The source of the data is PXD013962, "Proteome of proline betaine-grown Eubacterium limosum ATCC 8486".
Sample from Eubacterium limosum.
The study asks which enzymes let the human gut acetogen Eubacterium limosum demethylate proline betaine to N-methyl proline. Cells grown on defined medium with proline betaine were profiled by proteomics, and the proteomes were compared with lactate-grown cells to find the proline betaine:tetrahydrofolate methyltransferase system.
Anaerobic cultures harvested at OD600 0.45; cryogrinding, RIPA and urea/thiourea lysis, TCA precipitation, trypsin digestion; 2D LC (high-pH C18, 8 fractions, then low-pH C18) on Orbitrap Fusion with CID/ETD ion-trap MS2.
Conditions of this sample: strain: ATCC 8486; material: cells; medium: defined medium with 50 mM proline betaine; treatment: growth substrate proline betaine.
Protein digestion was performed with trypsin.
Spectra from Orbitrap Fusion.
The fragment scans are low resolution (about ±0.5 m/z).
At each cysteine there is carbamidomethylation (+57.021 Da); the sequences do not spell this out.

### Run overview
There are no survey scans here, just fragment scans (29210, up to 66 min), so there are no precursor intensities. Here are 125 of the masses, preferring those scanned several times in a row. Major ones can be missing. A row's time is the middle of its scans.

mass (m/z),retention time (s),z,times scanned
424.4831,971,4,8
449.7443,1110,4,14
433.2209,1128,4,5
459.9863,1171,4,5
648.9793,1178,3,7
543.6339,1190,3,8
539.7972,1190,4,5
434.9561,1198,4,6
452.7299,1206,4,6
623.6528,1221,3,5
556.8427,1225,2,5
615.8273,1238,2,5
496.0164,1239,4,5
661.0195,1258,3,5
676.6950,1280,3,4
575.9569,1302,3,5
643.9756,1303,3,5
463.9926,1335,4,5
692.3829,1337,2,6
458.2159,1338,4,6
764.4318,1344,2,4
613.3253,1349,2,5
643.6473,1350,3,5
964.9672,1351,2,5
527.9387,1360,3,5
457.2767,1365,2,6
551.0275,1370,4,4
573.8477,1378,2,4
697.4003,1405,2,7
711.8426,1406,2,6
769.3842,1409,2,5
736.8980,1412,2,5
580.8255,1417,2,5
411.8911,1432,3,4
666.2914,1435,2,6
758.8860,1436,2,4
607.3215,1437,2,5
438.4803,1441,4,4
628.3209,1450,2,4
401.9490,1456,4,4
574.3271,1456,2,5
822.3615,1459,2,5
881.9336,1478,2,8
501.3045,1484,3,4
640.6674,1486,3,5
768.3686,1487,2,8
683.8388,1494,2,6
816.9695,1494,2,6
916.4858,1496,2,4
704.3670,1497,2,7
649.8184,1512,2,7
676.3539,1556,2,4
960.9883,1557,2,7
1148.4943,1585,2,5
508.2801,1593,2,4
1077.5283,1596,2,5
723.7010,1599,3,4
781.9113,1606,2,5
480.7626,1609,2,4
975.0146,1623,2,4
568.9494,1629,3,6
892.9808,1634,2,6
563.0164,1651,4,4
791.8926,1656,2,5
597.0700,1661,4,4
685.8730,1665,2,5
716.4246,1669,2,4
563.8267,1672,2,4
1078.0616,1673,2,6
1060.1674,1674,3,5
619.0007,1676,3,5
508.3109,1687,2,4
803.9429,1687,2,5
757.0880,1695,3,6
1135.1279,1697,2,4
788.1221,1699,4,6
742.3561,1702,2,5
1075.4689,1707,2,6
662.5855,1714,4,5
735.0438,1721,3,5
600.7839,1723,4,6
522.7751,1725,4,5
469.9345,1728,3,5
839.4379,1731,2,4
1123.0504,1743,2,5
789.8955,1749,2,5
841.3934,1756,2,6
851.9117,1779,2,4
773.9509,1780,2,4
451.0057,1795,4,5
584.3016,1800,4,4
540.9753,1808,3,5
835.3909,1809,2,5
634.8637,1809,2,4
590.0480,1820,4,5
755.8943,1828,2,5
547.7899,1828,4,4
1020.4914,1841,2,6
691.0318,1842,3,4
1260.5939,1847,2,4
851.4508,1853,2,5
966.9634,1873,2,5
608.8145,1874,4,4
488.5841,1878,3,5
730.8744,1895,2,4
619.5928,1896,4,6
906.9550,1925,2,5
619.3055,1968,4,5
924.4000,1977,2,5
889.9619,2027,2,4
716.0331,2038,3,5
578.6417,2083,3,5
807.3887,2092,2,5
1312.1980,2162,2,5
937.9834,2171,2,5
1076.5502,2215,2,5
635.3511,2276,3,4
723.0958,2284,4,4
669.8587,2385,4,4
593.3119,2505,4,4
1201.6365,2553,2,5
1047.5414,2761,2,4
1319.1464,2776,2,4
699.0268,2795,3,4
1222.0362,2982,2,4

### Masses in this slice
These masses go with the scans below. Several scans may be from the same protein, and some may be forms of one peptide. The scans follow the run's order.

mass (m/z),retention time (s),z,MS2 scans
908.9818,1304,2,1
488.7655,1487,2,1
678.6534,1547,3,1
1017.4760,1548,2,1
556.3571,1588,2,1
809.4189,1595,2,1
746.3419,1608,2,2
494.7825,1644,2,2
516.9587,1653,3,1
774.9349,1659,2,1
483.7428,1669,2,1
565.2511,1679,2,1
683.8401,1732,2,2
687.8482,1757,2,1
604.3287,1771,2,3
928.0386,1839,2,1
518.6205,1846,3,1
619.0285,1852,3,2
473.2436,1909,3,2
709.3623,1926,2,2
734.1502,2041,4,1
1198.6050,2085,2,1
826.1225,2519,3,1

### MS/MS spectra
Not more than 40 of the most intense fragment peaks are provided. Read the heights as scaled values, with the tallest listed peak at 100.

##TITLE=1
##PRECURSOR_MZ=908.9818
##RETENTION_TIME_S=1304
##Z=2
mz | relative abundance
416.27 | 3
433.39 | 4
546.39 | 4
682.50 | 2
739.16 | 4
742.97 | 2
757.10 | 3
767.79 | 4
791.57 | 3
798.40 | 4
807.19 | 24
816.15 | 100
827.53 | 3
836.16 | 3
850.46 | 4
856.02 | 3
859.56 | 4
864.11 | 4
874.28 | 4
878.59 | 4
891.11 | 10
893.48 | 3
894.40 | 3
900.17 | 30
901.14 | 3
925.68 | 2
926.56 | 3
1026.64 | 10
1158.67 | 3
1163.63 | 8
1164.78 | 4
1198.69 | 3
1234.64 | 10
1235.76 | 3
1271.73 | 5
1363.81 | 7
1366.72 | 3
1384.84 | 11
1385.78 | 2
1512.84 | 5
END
Sequence: VSPGIEAHTHELIQTGK - 0.99
From: Diaminopimelate decarboxylase (lysA, A0AAC9QXV5)
Ion assignments:
  416.27 y4-NH3
  433.39 y4
  546.39 y5
  682.50 y12^2
  739.16 y13^2
  791.57 b8
  807.19 y15-H2O^2
  816.15 y15^2
  859.56 y16^2
  900.17 prec-H2O^2
  925.68 y8
  1026.64 y9
  1158.67 b11
  1163.63 y10
  1164.78 y10 isotope
  1234.64 y11
  1235.76 y11 isotope
  1271.73 b12
  1363.81 y12
  1366.72 b13-H2O
  1384.84 b13
  1385.78 b13 isotope
  1512.84 b14

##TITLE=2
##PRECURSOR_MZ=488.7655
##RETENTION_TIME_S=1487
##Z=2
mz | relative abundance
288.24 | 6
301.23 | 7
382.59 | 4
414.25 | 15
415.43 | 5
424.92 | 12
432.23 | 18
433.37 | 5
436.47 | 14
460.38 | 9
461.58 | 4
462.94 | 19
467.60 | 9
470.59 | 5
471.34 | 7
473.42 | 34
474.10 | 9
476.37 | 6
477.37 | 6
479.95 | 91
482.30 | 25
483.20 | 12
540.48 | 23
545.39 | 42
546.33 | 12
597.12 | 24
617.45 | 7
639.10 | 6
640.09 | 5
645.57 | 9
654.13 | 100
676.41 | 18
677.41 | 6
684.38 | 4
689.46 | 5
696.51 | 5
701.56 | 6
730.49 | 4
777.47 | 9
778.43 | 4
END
Sequence: GAATMGSLLR - 0.99
From: DegV family protein (B2M23_10775, A0AAC9QU62)
Ion assignments:
  288.24 y2
  301.23 b4
  414.25 b5-H2O
  415.43 b5-H2O isotope
  424.92 y8^2
  432.23 b5
  433.37 b5 isotope
  460.38 y9^2
  479.95 prec-H2O^2
  545.39 y5
  546.33 y5 isotope
  676.41 y6
  677.41 y6 isotope
  689.46 b8
  777.47 y7
  778.43 y7 isotope

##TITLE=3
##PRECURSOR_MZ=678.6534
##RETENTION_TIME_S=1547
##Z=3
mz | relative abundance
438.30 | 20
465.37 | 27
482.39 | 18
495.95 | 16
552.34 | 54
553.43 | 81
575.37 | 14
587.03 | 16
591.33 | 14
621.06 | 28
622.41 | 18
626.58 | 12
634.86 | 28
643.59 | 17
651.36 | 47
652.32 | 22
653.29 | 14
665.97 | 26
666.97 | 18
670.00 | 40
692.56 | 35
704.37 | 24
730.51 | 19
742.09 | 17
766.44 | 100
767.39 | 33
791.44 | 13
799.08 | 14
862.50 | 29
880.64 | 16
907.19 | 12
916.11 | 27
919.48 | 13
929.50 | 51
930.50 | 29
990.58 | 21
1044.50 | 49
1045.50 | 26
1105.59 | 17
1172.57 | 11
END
Sequence: IKDAFESAGADYDVNYAGK - 0.99
From: Diaminopimelate decarboxylase (lysA, A0AAC9QXV5)
Ion assignments:
  438.30 y4
  465.37 y8^2
  495.95 b10^2
  552.34 y5
  553.43 b11^2
  575.37 b5
  587.03 y11^2
  622.41 y12^2
  634.86 b12^2
  651.36 y6
  652.32 y6 isotope
  665.97 y13^2
  692.56 b13^2
  704.37 b6
  730.51 y14^2
  742.09 b14^2
  766.44 y7
  767.39 y7 isotope
  791.44 b7
  799.08 b15^2
  862.50 b8
  880.64 b16^2
  907.19 b17-H2O^2
  916.11 b17^2
  919.48 b9
  929.50 y8
  930.50 y8 isotope
  990.58 b10
  1044.50 y9
  1045.50 y9 isotope
  1105.59 b11
  1172.57 y11

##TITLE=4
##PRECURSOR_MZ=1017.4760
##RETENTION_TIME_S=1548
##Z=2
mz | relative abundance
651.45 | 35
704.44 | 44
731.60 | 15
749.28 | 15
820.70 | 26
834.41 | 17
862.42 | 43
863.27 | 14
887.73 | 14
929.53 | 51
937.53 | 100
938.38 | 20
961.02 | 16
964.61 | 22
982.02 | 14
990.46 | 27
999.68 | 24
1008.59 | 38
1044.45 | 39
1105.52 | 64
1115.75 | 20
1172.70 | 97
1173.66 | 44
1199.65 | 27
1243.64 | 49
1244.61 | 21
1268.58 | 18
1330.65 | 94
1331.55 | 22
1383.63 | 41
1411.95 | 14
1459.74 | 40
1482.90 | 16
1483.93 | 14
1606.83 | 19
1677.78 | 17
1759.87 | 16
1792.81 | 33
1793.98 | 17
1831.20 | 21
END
The same neutral mass as scan 3, in a different charge state and at about the same time. Recurring here: that scan's b6, b8, b10, b11, y6, y8, y9 and y11.
Sequence: IKDAFESAGADYDVNYAGK - 0.99
From: Diaminopimelate decarboxylase (lysA, A0AAC9QXV5)
Ion assignments:
  651.45 y6
  704.44 b6
  749.28 y7-NH3
  834.41 a8
  862.42 b8
  863.27 b8 isotope
  929.53 y8
  961.02 y18^2
  990.46 b10
  1008.59 prec-H2O^2
  1044.45 y9
  1105.52 b11
  1115.75 y10
  1172.70 y11
  1173.66 y11 isotope
  1243.64 y12
  1244.61 y12 isotope
  1268.58 b12
  1330.65 y13
  1331.55 y13 isotope
  1383.63 b13
  1459.74 y14
  1482.90 b14
  1483.93 b14 isotope
  1606.83 y15
  1677.78 y16
  1759.87 b16
  1792.81 y17
  1793.98 y17 isotope

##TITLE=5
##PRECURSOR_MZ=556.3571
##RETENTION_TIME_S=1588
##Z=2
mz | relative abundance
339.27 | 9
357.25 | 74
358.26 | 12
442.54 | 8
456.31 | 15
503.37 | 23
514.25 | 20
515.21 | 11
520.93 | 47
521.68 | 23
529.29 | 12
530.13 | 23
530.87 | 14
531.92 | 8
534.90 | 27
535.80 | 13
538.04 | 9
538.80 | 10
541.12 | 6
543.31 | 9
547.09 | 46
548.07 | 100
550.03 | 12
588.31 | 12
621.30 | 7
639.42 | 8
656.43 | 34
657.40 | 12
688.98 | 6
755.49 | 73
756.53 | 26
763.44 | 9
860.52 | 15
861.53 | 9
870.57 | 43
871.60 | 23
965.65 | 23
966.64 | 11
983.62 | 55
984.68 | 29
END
Sequence: KLDVSIVPLK - 0.99
From: DegV family protein (B2M23_10775, A0AAC9QU62)
Ion assignments:
  339.27 b3-H2O or y3-H2O
  357.25 y3 or b3
  456.31 b4 or y4
  543.31 b5
  547.09 prec-H2O^2
  656.43 y6
  657.40 y6 isotope
  755.49 y7
  756.53 y7 isotope
  870.57 y8
  871.60 y8 isotope
  965.65 b9
  983.62 y9
  984.68 y9 isotope

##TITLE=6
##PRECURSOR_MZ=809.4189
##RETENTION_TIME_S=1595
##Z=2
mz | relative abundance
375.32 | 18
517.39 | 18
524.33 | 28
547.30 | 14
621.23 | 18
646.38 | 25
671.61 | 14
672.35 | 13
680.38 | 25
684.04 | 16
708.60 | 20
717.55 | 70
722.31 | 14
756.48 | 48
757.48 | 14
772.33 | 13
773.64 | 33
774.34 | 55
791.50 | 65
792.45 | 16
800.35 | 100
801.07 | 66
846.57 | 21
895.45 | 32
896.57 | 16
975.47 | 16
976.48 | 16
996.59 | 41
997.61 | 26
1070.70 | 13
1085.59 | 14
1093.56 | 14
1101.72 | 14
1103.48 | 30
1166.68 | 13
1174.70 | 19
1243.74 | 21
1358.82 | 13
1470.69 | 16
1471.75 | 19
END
Sequence: ALTGTAQESLEAADIK - 0.99
From: MoaD/ThiS family protein (B2M23_04660, A0AAC9W291)
Ion assignments:
  375.32 y3
  517.39 y5
  646.38 y6
  708.60 y14-H2O^2
  717.55 y14^2
  772.33 b8
  774.34 y15^2
  800.35 prec-H2O^2
  846.57 y8
  975.47 y9
  1085.59 y10-H2O
  1101.72 b11
  1103.48 y10
  1174.70 y11
  1243.74 b13
  1358.82 b14
  1471.75 b15

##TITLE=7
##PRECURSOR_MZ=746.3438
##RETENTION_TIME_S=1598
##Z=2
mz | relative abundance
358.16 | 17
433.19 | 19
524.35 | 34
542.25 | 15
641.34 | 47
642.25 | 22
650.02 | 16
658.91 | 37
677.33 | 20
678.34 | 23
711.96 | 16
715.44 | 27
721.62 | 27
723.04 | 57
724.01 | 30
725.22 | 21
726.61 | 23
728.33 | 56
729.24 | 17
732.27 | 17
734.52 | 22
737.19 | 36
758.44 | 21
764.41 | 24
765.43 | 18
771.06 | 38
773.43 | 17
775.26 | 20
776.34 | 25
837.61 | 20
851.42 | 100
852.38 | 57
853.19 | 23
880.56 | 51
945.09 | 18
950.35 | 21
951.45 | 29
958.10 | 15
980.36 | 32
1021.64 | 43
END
Sequence: unknown

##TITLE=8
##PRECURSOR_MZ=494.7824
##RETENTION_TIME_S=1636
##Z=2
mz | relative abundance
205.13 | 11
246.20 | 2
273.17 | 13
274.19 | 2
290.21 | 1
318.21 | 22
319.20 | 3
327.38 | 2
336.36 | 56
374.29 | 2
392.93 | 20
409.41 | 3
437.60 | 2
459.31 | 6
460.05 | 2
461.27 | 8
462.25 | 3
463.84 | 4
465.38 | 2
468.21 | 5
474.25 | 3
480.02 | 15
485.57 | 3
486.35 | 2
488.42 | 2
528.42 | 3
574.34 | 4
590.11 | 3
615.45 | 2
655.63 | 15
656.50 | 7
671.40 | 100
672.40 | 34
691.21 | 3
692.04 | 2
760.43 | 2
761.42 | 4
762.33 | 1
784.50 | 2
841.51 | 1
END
Sequence: FGLPLSQAR - 0.99
From: Diaminopimelate decarboxylase (lysA, A0AAC9QXV5)
Ion assignments:
  205.13 b2
  246.20 y2
  290.21 a3
  318.21 b3
  336.36 y6^2
  374.29 y3
  392.93 y7^2
  461.27 y4
  462.25 y4 isotope
  528.42 b5
  574.34 y5
  671.40 y6
  672.40 y6 isotope
  784.50 y7

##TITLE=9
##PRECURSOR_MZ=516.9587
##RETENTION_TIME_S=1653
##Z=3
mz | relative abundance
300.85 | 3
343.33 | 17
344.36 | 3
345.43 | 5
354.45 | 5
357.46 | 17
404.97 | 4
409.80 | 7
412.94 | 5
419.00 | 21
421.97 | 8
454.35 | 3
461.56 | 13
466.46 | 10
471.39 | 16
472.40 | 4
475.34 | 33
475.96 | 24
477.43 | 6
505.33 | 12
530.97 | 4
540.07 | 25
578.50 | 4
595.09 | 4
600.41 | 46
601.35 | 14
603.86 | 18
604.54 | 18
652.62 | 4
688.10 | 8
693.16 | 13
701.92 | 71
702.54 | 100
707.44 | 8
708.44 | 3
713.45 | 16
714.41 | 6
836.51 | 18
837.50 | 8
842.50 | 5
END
Sequence: LHLLTEELEQPVK - 0.99
From: Diaminopimelate decarboxylase (lysA, A0AAC9QXV5)
Ion assignments:
  300.85 y5^2
  343.33 y3
  354.45 b6^2
  357.46 y6^2
  409.80 b7-H2O^2
  419.00 b7^2
  421.97 y7^2
  454.35 y4-NH3
  466.46 b8-H2O^2
  471.39 y4
  472.40 y4 isotope
  475.34 b8^2
  540.07 b9^2
  578.50 b5
  600.41 y5
  601.35 y5 isotope
  603.86 b10^2
  652.62 b11^2
  693.16 b12-H2O^2
  701.92 b12^2
  707.44 b6
  708.44 b6 isotope
  713.45 y6
  714.41 y6 isotope
  836.51 b7
  837.50 b7 isotope
  842.50 y7

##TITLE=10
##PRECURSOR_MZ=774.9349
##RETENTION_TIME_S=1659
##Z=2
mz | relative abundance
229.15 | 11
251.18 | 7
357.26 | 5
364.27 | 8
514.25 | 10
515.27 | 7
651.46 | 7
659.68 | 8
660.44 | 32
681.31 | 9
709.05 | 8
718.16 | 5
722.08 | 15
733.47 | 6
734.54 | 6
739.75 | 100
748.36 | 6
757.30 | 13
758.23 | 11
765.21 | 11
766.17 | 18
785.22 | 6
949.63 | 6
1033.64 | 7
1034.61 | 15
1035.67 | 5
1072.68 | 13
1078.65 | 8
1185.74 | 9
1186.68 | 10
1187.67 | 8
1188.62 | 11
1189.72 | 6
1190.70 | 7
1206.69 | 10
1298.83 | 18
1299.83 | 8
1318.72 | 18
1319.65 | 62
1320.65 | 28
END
Sequence: LHLLTEELEQPVK - 0.99
From: Diaminopimelate decarboxylase (lysA, A0AAC9QXV5)
Ion assignments:
  229.15 y2-NH3
  251.18 b2
  357.26 y6^2
  364.27 b3
  766.17 prec-H2O^2
  949.63 b8
  1072.68 y9
  1078.65 b9
  1185.74 y10
  1188.62 b10-H2O
  1206.69 b10
  1298.83 y11
  1299.83 y11 isotope

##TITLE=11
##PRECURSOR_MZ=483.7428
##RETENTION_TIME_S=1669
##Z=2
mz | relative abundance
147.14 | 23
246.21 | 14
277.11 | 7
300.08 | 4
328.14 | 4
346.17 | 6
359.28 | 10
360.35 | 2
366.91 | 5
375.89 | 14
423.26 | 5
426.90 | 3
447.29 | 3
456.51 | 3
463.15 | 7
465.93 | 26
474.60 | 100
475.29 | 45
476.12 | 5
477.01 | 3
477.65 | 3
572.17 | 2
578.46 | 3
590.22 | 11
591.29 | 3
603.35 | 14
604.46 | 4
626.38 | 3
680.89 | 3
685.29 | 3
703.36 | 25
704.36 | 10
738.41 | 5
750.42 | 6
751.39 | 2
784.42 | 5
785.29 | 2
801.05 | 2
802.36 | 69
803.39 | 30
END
Sequence: ESFEDLVK - 0.99
From: Diaminopimelate decarboxylase (lysA, A0AAC9QXV5)
Ion assignments:
  147.14 y1
  246.21 y2
  346.17 b3-H2O
  359.28 y3
  360.35 y3 isotope
  375.89 y6^2
  474.60 prec-H2O^2
  590.22 b5-H2O
  591.29 b5-H2O isotope
  603.35 y5
  604.46 y5 isotope
  703.36 b6-H2O
  704.36 b6-H2O isotope
  750.42 y6
  751.39 y6 isotope
  802.36 b7-H2O
  803.39 b7-H2O isotope

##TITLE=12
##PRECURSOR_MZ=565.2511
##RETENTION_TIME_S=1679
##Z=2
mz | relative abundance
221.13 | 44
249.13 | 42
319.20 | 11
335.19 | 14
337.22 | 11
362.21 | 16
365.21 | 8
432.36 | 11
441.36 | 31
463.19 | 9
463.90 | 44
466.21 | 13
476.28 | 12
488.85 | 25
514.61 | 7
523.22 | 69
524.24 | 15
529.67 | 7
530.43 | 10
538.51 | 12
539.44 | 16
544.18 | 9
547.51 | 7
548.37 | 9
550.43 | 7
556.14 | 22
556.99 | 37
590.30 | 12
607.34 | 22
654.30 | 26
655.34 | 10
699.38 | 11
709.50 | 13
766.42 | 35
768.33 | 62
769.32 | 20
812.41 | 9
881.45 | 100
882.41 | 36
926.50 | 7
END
Sequence: TFLNMGMCR - 0.99
From: Diaminopimelate decarboxylase (lysA, A0AAC9QXV5)
Ion assignments:
  221.13 a2
  249.13 b2
  335.19 y2
  362.21 b3
  441.36 y7^2
  466.21 y3
  476.28 b4
  514.61 y8^2
  523.22 y4
  524.24 y4 isotope
  556.14 prec-H2O^2
  590.30 b5-NH3
  607.34 b5
  654.30 y5
  655.34 y5 isotope
  768.33 y6
  769.32 y6 isotope
  881.45 y7
  882.41 y7 isotope

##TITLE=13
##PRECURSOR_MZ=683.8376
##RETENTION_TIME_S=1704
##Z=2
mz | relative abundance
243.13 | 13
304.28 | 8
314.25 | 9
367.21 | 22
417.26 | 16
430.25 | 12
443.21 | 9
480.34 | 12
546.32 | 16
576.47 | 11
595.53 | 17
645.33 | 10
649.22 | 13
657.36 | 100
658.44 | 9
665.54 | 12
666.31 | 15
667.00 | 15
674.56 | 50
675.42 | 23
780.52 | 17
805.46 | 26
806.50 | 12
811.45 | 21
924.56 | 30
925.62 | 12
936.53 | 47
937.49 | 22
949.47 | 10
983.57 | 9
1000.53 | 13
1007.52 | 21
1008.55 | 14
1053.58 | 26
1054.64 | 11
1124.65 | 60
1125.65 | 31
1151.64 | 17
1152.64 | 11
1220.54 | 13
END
Sequence: NQAELEMALGYK - 0.99
From: Diaminopimelate decarboxylase (lysA, A0AAC9QXV5)
Ion assignments:
  243.13 b2
  314.25 b3
  367.21 y3
  443.21 b4
  480.34 y4
  657.36 a6
  674.56 prec-H2O^2
  811.45 y7
  924.56 y8
  925.62 y8 isotope
  983.57 b9-NH3
  1000.53 b9
  1053.58 y9
  1054.64 y9 isotope
  1124.65 y10
  1125.65 y10 isotope
  1220.54 b11

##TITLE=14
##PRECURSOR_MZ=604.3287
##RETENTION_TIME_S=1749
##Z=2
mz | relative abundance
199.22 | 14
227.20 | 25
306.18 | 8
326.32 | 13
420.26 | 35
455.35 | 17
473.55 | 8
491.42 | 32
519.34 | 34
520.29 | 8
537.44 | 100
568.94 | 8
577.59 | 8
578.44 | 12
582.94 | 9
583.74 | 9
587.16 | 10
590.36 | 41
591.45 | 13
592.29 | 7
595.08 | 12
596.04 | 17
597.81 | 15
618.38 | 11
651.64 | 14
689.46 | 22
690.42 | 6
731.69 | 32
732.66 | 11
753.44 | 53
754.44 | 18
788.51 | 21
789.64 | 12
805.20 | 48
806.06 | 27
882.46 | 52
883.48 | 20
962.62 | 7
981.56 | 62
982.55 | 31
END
Sequence: LLVEYAVNMR - 0.99
From: DegV family protein (B2M23_10775, A0AAC9QU62)
Ion assignments:
  199.22 a2
  227.20 b2
  306.18 y2
  326.32 b3
  420.26 y3
  455.35 b4
  491.42 y8^2
  519.34 y4
  520.29 y4 isotope
  590.36 y5
  591.45 y5 isotope
  618.38 b5
  689.46 b6
  690.42 b6 isotope
  753.44 y6
  754.44 y6 isotope
  788.51 b7
  789.64 b7 isotope
  882.46 y7
  883.48 y7 isotope
  981.56 y8
  982.55 y8 isotope

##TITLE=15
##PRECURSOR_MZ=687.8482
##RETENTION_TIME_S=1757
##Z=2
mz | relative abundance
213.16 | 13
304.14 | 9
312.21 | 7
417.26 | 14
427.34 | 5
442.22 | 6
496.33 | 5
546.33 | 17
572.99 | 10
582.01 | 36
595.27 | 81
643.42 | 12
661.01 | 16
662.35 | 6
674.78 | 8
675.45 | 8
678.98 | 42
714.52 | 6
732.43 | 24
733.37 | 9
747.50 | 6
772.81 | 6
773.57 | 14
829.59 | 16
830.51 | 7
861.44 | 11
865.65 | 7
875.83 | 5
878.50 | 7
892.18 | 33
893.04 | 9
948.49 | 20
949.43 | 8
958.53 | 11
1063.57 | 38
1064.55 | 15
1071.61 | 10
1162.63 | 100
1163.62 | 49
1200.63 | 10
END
Sequence: IVVDSEWELER - 0.99
From: Diaminopimelate decarboxylase (lysA, A0AAC9QXV5)
Ion assignments:
  213.16 b2
  304.14 y2
  312.21 b3
  417.26 y3
  427.34 b4
  496.33 b5-H2O
  546.33 y4
  572.99 y9-H2O^2
  582.01 y9^2
  643.42 b6
  678.98 prec-H2O^2
  714.52 y5-H2O
  732.43 y5
  733.37 y5 isotope
  829.59 b7
  830.51 b7 isotope
  861.44 y6
  948.49 y7
  949.43 y7 isotope
  958.53 b8
  1063.57 y8
  1064.55 y8 isotope
  1071.61 b9
  1162.63 y9
  1163.62 y9 isotope
  1200.63 b10

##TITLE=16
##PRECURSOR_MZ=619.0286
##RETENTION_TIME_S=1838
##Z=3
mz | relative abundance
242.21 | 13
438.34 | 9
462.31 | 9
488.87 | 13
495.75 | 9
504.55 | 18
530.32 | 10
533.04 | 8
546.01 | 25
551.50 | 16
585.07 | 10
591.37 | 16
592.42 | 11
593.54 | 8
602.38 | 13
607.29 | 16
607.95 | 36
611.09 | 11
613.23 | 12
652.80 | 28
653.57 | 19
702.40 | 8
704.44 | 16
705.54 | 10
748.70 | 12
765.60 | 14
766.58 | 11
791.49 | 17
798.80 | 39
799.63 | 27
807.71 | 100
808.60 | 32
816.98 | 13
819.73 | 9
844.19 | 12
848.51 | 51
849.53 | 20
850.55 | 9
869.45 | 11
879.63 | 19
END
Sequence: IKPIVTLNQGSLEMLAK - 0.99
From: DegV family protein (B2M23_10775, A0AAC9QU62)
Ion assignments:
  242.21 b2
  462.31 y4
  488.87 y9^2
  504.55 b9^2
  533.04 b10^2
  546.01 y10^2
  551.50 b5
  591.37 y5
  602.38 y11^2
  613.23 prec-H2O^3
  702.40 y13^2
  704.44 y6
  765.60 b7
  791.49 y7
  807.71 y15^2
  819.73 b15^2
  848.51 y8
  849.53 y8 isotope
  879.63 b8

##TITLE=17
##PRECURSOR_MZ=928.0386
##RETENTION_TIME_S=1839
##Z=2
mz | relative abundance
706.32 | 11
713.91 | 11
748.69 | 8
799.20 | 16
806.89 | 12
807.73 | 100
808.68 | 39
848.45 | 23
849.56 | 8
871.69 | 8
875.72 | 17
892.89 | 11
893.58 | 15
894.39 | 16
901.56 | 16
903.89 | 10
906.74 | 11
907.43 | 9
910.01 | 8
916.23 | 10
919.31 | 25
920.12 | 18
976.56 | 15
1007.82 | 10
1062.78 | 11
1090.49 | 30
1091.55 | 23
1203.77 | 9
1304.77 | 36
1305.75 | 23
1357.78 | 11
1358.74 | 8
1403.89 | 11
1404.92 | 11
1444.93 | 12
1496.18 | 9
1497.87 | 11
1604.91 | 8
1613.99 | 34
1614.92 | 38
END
Sequence: IKPIVTLNQGSLEMLAK - 0.99
From: DegV family protein (B2M23_10775, A0AAC9QU62)
Ion assignments:
  748.69 b7-NH3
  807.73 y15^2
  848.45 y8
  849.56 y8 isotope
  871.69 y16^2
  919.31 prec-H2O^2
  976.56 y9
  1090.49 y10
  1091.55 y10 isotope
  1203.77 y11
  1304.77 y12
  1305.75 y12 isotope
  1403.89 y13
  1404.92 y13 isotope
  1613.99 y15
  1614.92 y15 isotope

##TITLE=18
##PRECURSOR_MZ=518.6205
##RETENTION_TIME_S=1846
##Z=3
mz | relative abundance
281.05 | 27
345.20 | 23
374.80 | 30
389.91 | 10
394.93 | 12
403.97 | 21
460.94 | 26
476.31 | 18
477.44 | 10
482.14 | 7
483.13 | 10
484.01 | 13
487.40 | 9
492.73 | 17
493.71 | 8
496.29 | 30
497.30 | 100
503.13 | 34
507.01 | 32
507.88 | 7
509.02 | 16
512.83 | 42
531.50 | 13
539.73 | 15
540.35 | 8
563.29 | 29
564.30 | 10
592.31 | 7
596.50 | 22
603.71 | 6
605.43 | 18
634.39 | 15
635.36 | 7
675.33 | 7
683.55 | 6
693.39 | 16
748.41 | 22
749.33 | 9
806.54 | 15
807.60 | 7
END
Sequence: IHIIDTLNASMGLR - 0.99
From: DegV family protein (B2M23_10775, A0AAC9QU62)
Ion assignments:
  345.20 y3
  374.80 y7^2
  394.93 b7-H2O^2
  403.97 b7^2
  460.94 b8^2
  476.31 y4
  487.40 b9-H2O^2
  496.29 b9^2
  512.83 prec-H2O^3
  539.73 b10^2 or y10^2
  563.29 y5
  564.30 y5 isotope
  592.31 b5
  605.43 b11^2
  634.39 y6
  635.36 y6 isotope
  675.33 b6-H2O
  693.39 b6
  748.41 y7
  749.33 y7 isotope
  806.54 b7
  807.60 b7 isotope

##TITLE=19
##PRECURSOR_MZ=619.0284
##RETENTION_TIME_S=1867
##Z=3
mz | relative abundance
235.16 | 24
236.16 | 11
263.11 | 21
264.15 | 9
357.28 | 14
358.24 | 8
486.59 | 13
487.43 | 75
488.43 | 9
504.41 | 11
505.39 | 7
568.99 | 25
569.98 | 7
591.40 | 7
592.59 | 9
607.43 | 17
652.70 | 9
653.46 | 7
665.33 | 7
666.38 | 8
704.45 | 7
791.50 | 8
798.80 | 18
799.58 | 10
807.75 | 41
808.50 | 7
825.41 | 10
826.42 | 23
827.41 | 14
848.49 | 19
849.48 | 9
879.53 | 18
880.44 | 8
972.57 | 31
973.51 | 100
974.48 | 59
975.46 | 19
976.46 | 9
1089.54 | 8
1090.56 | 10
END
The same precursor as scan 16 and at about the same time. Recurring here: that scan's b8, b9^2, y5, y6, y7, y8 and y15^2.
Sequence: IKPIVTLNQGSLEMLAK - 0.99
From: DegV family protein (B2M23_10775, A0AAC9QU62)
Ion assignments:
  504.41 b9^2
  591.40 y5
  652.70 y12^2 or b6
  704.45 y6
  791.50 y7
  807.75 y15^2
  848.49 y8
  849.48 y8 isotope
  879.53 b8
  880.44 b8 isotope
  1090.56 y10

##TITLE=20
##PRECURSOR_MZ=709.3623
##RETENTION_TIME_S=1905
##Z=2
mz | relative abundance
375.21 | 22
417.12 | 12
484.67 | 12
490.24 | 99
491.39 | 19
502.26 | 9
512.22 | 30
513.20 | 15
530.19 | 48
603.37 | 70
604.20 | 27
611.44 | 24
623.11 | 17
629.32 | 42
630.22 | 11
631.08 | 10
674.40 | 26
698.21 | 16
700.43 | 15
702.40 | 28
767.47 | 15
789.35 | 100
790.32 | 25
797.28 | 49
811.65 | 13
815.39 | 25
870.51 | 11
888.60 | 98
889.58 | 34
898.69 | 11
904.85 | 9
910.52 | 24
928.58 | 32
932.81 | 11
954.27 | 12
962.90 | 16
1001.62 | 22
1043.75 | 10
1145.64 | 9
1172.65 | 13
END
Sequence: TADEIVSVLDEAR - 0.99
From: DegV family protein (B2M23_10775, A0AAC9QU62)
Ion assignments:
  375.21 y3
  417.12 b4
  490.24 y4
  491.39 y4 isotope
  502.26 a5
  512.22 b5-H2O
  530.19 b5
  603.37 y5
  604.20 y5 isotope
  629.32 b6
  630.22 b6 isotope
  700.43 prec-H2O^2
  702.40 y6
  789.35 y7
  790.32 y7 isotope
  815.39 b8
  870.51 y8-H2O
  888.60 y8
  889.58 y8 isotope
  910.52 b9-H2O
  928.58 b9
  1001.62 y9
  1172.65 b11

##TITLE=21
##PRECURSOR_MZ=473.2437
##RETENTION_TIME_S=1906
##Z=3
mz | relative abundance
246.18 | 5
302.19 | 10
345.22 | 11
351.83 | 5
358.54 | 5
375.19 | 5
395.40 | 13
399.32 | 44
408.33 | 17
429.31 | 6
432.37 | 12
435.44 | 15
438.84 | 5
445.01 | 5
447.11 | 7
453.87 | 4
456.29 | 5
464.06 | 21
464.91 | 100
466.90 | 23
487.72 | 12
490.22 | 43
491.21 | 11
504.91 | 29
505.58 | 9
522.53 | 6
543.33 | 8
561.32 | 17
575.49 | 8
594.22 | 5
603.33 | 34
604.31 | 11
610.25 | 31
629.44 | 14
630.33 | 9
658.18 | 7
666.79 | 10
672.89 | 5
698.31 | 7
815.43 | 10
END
Same neutral mass as scan 20, at another charge and at about the same time. Recurring here: that scan's b6, b8, y3, y4 and y5.
Sequence: TADEIVSVLDEAR - 0.99
From: DegV family protein (B2M23_10775, A0AAC9QU62)
Ion assignments:
  246.18 y2
  302.19 y5^2
  351.83 y6^2
  375.19 y3
  395.40 y7^2
  399.32 b8-H2O^2 or b4-H2O
  408.33 b8^2
  445.01 y8^2
  464.91 b9^2
  490.22 y4
  491.21 y4 isotope
  522.53 b10^2
  603.33 y5
  604.31 y5 isotope
  629.44 b6
  698.31 b7-H2O
  815.43 b8

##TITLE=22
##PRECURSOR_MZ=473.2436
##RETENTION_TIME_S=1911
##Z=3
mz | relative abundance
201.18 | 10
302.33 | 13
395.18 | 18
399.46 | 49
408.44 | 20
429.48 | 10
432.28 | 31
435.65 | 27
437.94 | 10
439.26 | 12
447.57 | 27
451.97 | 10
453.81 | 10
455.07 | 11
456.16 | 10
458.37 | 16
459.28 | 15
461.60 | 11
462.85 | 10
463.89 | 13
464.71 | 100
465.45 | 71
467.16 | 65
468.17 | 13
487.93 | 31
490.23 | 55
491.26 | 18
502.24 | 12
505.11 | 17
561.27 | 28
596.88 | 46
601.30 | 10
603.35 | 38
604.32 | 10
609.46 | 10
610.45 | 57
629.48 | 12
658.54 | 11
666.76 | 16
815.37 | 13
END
The same precursor as scan 21 and at about the same time. Shared peaks include that scan's b6, b8, b8^2, b9^2, y4, y5, y5^2 and y7^2.
Sequence: TADEIVSVLDEAR - 0.90
From: DegV family protein (B2M23_10775, A0AAC9QU62)
Ion assignments:
  302.33 y5^2
  395.18 y7^2
  399.46 b8-H2O^2
  408.44 b8^2
  464.71 b9^2
  467.16 prec-H2O^3
  490.23 y4
  491.26 y4 isotope
  502.24 a5
  603.35 y5
  604.32 y5 isotope
  629.48 b6
  815.37 b8

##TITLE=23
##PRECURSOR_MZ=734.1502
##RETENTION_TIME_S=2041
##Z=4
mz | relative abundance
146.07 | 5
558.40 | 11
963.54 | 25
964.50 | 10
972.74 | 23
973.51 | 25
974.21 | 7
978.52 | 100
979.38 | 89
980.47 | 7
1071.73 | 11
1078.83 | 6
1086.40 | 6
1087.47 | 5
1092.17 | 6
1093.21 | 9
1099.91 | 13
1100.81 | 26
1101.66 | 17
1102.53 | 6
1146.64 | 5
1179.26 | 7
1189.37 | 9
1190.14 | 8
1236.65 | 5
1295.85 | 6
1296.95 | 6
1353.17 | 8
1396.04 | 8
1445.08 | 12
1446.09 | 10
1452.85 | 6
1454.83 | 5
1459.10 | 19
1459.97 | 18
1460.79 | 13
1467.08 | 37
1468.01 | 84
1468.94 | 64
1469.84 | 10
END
Sequence: no peptide assigned

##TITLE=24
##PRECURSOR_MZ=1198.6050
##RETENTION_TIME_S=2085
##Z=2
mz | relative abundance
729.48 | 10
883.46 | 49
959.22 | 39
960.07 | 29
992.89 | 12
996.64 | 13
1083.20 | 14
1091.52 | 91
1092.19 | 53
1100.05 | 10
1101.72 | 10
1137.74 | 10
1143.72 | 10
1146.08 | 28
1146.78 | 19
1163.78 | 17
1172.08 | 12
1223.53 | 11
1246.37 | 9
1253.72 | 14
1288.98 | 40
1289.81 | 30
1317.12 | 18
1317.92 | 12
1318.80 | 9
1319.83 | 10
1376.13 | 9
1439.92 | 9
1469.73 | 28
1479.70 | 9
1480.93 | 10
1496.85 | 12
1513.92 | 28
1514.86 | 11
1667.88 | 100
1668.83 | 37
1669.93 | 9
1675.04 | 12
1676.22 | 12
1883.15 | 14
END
Sequence: TLPTTSQPTPTQFLPYFEEAK - 0.90
From: DegV family protein (B2M23_10775, A0AAC9QU62)
Ion assignments:
  729.48 b7
  883.46 y7
  992.89 y17^2
  996.64 y8
  1091.52 y19^2
  1143.72 y9
  1253.72 b12
  1469.73 y12
  1496.85 b14-NH3
  1513.92 b14
  1514.86 b14 isotope
  1667.88 y14
  1668.83 y14 isotope
  1883.15 y16

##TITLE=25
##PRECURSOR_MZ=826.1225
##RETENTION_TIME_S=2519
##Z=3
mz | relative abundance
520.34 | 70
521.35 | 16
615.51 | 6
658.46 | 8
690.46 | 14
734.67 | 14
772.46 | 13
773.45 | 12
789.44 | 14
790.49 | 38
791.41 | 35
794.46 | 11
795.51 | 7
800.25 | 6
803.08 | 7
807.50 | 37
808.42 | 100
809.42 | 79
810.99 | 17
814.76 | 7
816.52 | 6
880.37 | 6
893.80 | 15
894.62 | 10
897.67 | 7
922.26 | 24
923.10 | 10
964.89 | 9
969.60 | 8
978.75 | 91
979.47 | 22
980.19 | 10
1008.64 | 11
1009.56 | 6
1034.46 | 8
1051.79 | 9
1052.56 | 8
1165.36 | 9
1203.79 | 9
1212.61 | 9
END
Sequence: ALLSDGLNLTEINLGGGFGIPYLK via the M+1 peak - 0.60
From: Diaminopimelate decarboxylase (lysA, A0AAC9QXV5), if the peptide is right
Ion assignments:
  520.34 y4
  521.35 y4 isotope
  615.51 y5-H2O
  690.46 y6
  734.67 b14^2
  810.99 b17-H2O^2
  893.80 b18^2
  897.67 b9
  922.26 b19^2
  969.60 b20-H2O^2
  978.75 b20^2
  1008.64 y10
  1009.56 y10 isotope
  1165.36 b23^2

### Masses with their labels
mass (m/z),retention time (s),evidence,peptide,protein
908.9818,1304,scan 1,VSPGIEAHTHELIQTGK,lysA
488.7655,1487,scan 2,GAATMGSLLR,DegV family protein (A0AAC9QU62)
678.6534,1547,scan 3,IKDAFESAGADYDVNYAGK,lysA
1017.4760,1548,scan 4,IKDAFESAGADYDVNYAGK,lysA
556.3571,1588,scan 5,KLDVSIVPLK,DegV family protein (A0AAC9QU62)
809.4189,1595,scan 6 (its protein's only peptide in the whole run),ALTGTAQESLEAADIK,MoaD/ThiS family protein (A0AAC9W291) (rests on one peptide)
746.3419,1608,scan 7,unknown,-
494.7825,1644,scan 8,FGLPLSQAR,lysA
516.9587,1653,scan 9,LHLLTEELEQPVK,lysA
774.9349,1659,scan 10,LHLLTEELEQPVK,lysA
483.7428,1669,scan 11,ESFEDLVK,lysA
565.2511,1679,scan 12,TFLNMGMCR,lysA
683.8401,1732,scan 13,NQAELEMALGYK,lysA
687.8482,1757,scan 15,IVVDSEWELER,lysA
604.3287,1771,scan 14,LLVEYAVNMR,DegV family protein (A0AAC9QU62)
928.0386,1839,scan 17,IKPIVTLNQGSLEMLAK,DegV family protein (A0AAC9QU62)
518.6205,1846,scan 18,IHIIDTLNASMGLR,DegV family protein (A0AAC9QU62)
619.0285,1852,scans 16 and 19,IKPIVTLNQGSLEMLAK,DegV family protein (A0AAC9QU62)
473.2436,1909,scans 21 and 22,TADEIVSVLDEAR,DegV family protein (A0AAC9QU62)
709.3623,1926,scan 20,TADEIVSVLDEAR,DegV family protein (A0AAC9QU62)
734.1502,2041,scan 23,unknown,-
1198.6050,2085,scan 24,TLPTTSQPTPTQFLPYFEEAK,DegV family protein (A0AAC9QU62)
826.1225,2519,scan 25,ALLSDGLNLTEINLGGGFGIPYLK via the M+1 peak (uncertain),"lysA, if the peptide is right"

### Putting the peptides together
- Scans 1, 3, 4, 8, 9, 10, 11, 12, 13 and 15: 8 peptides of Diaminopimelate decarboxylase (lysA, A0AAC9QXV5). These scans cover residues 38-65, 103-114, 118-141, 146-162, 167-175 and 408-415 of its 425 residues. Scan 25 may belong here too.
- Scans 2, 5, 14, 16, 17, 18, 19, 20, 21, 22 and 24: 7 peptides of DegV family protein (B2M23_10775, A0AAC9QU62). These scans cover residues 20-29, 57-77, 111-134, 139-151 and 175-201 of its 281 residues.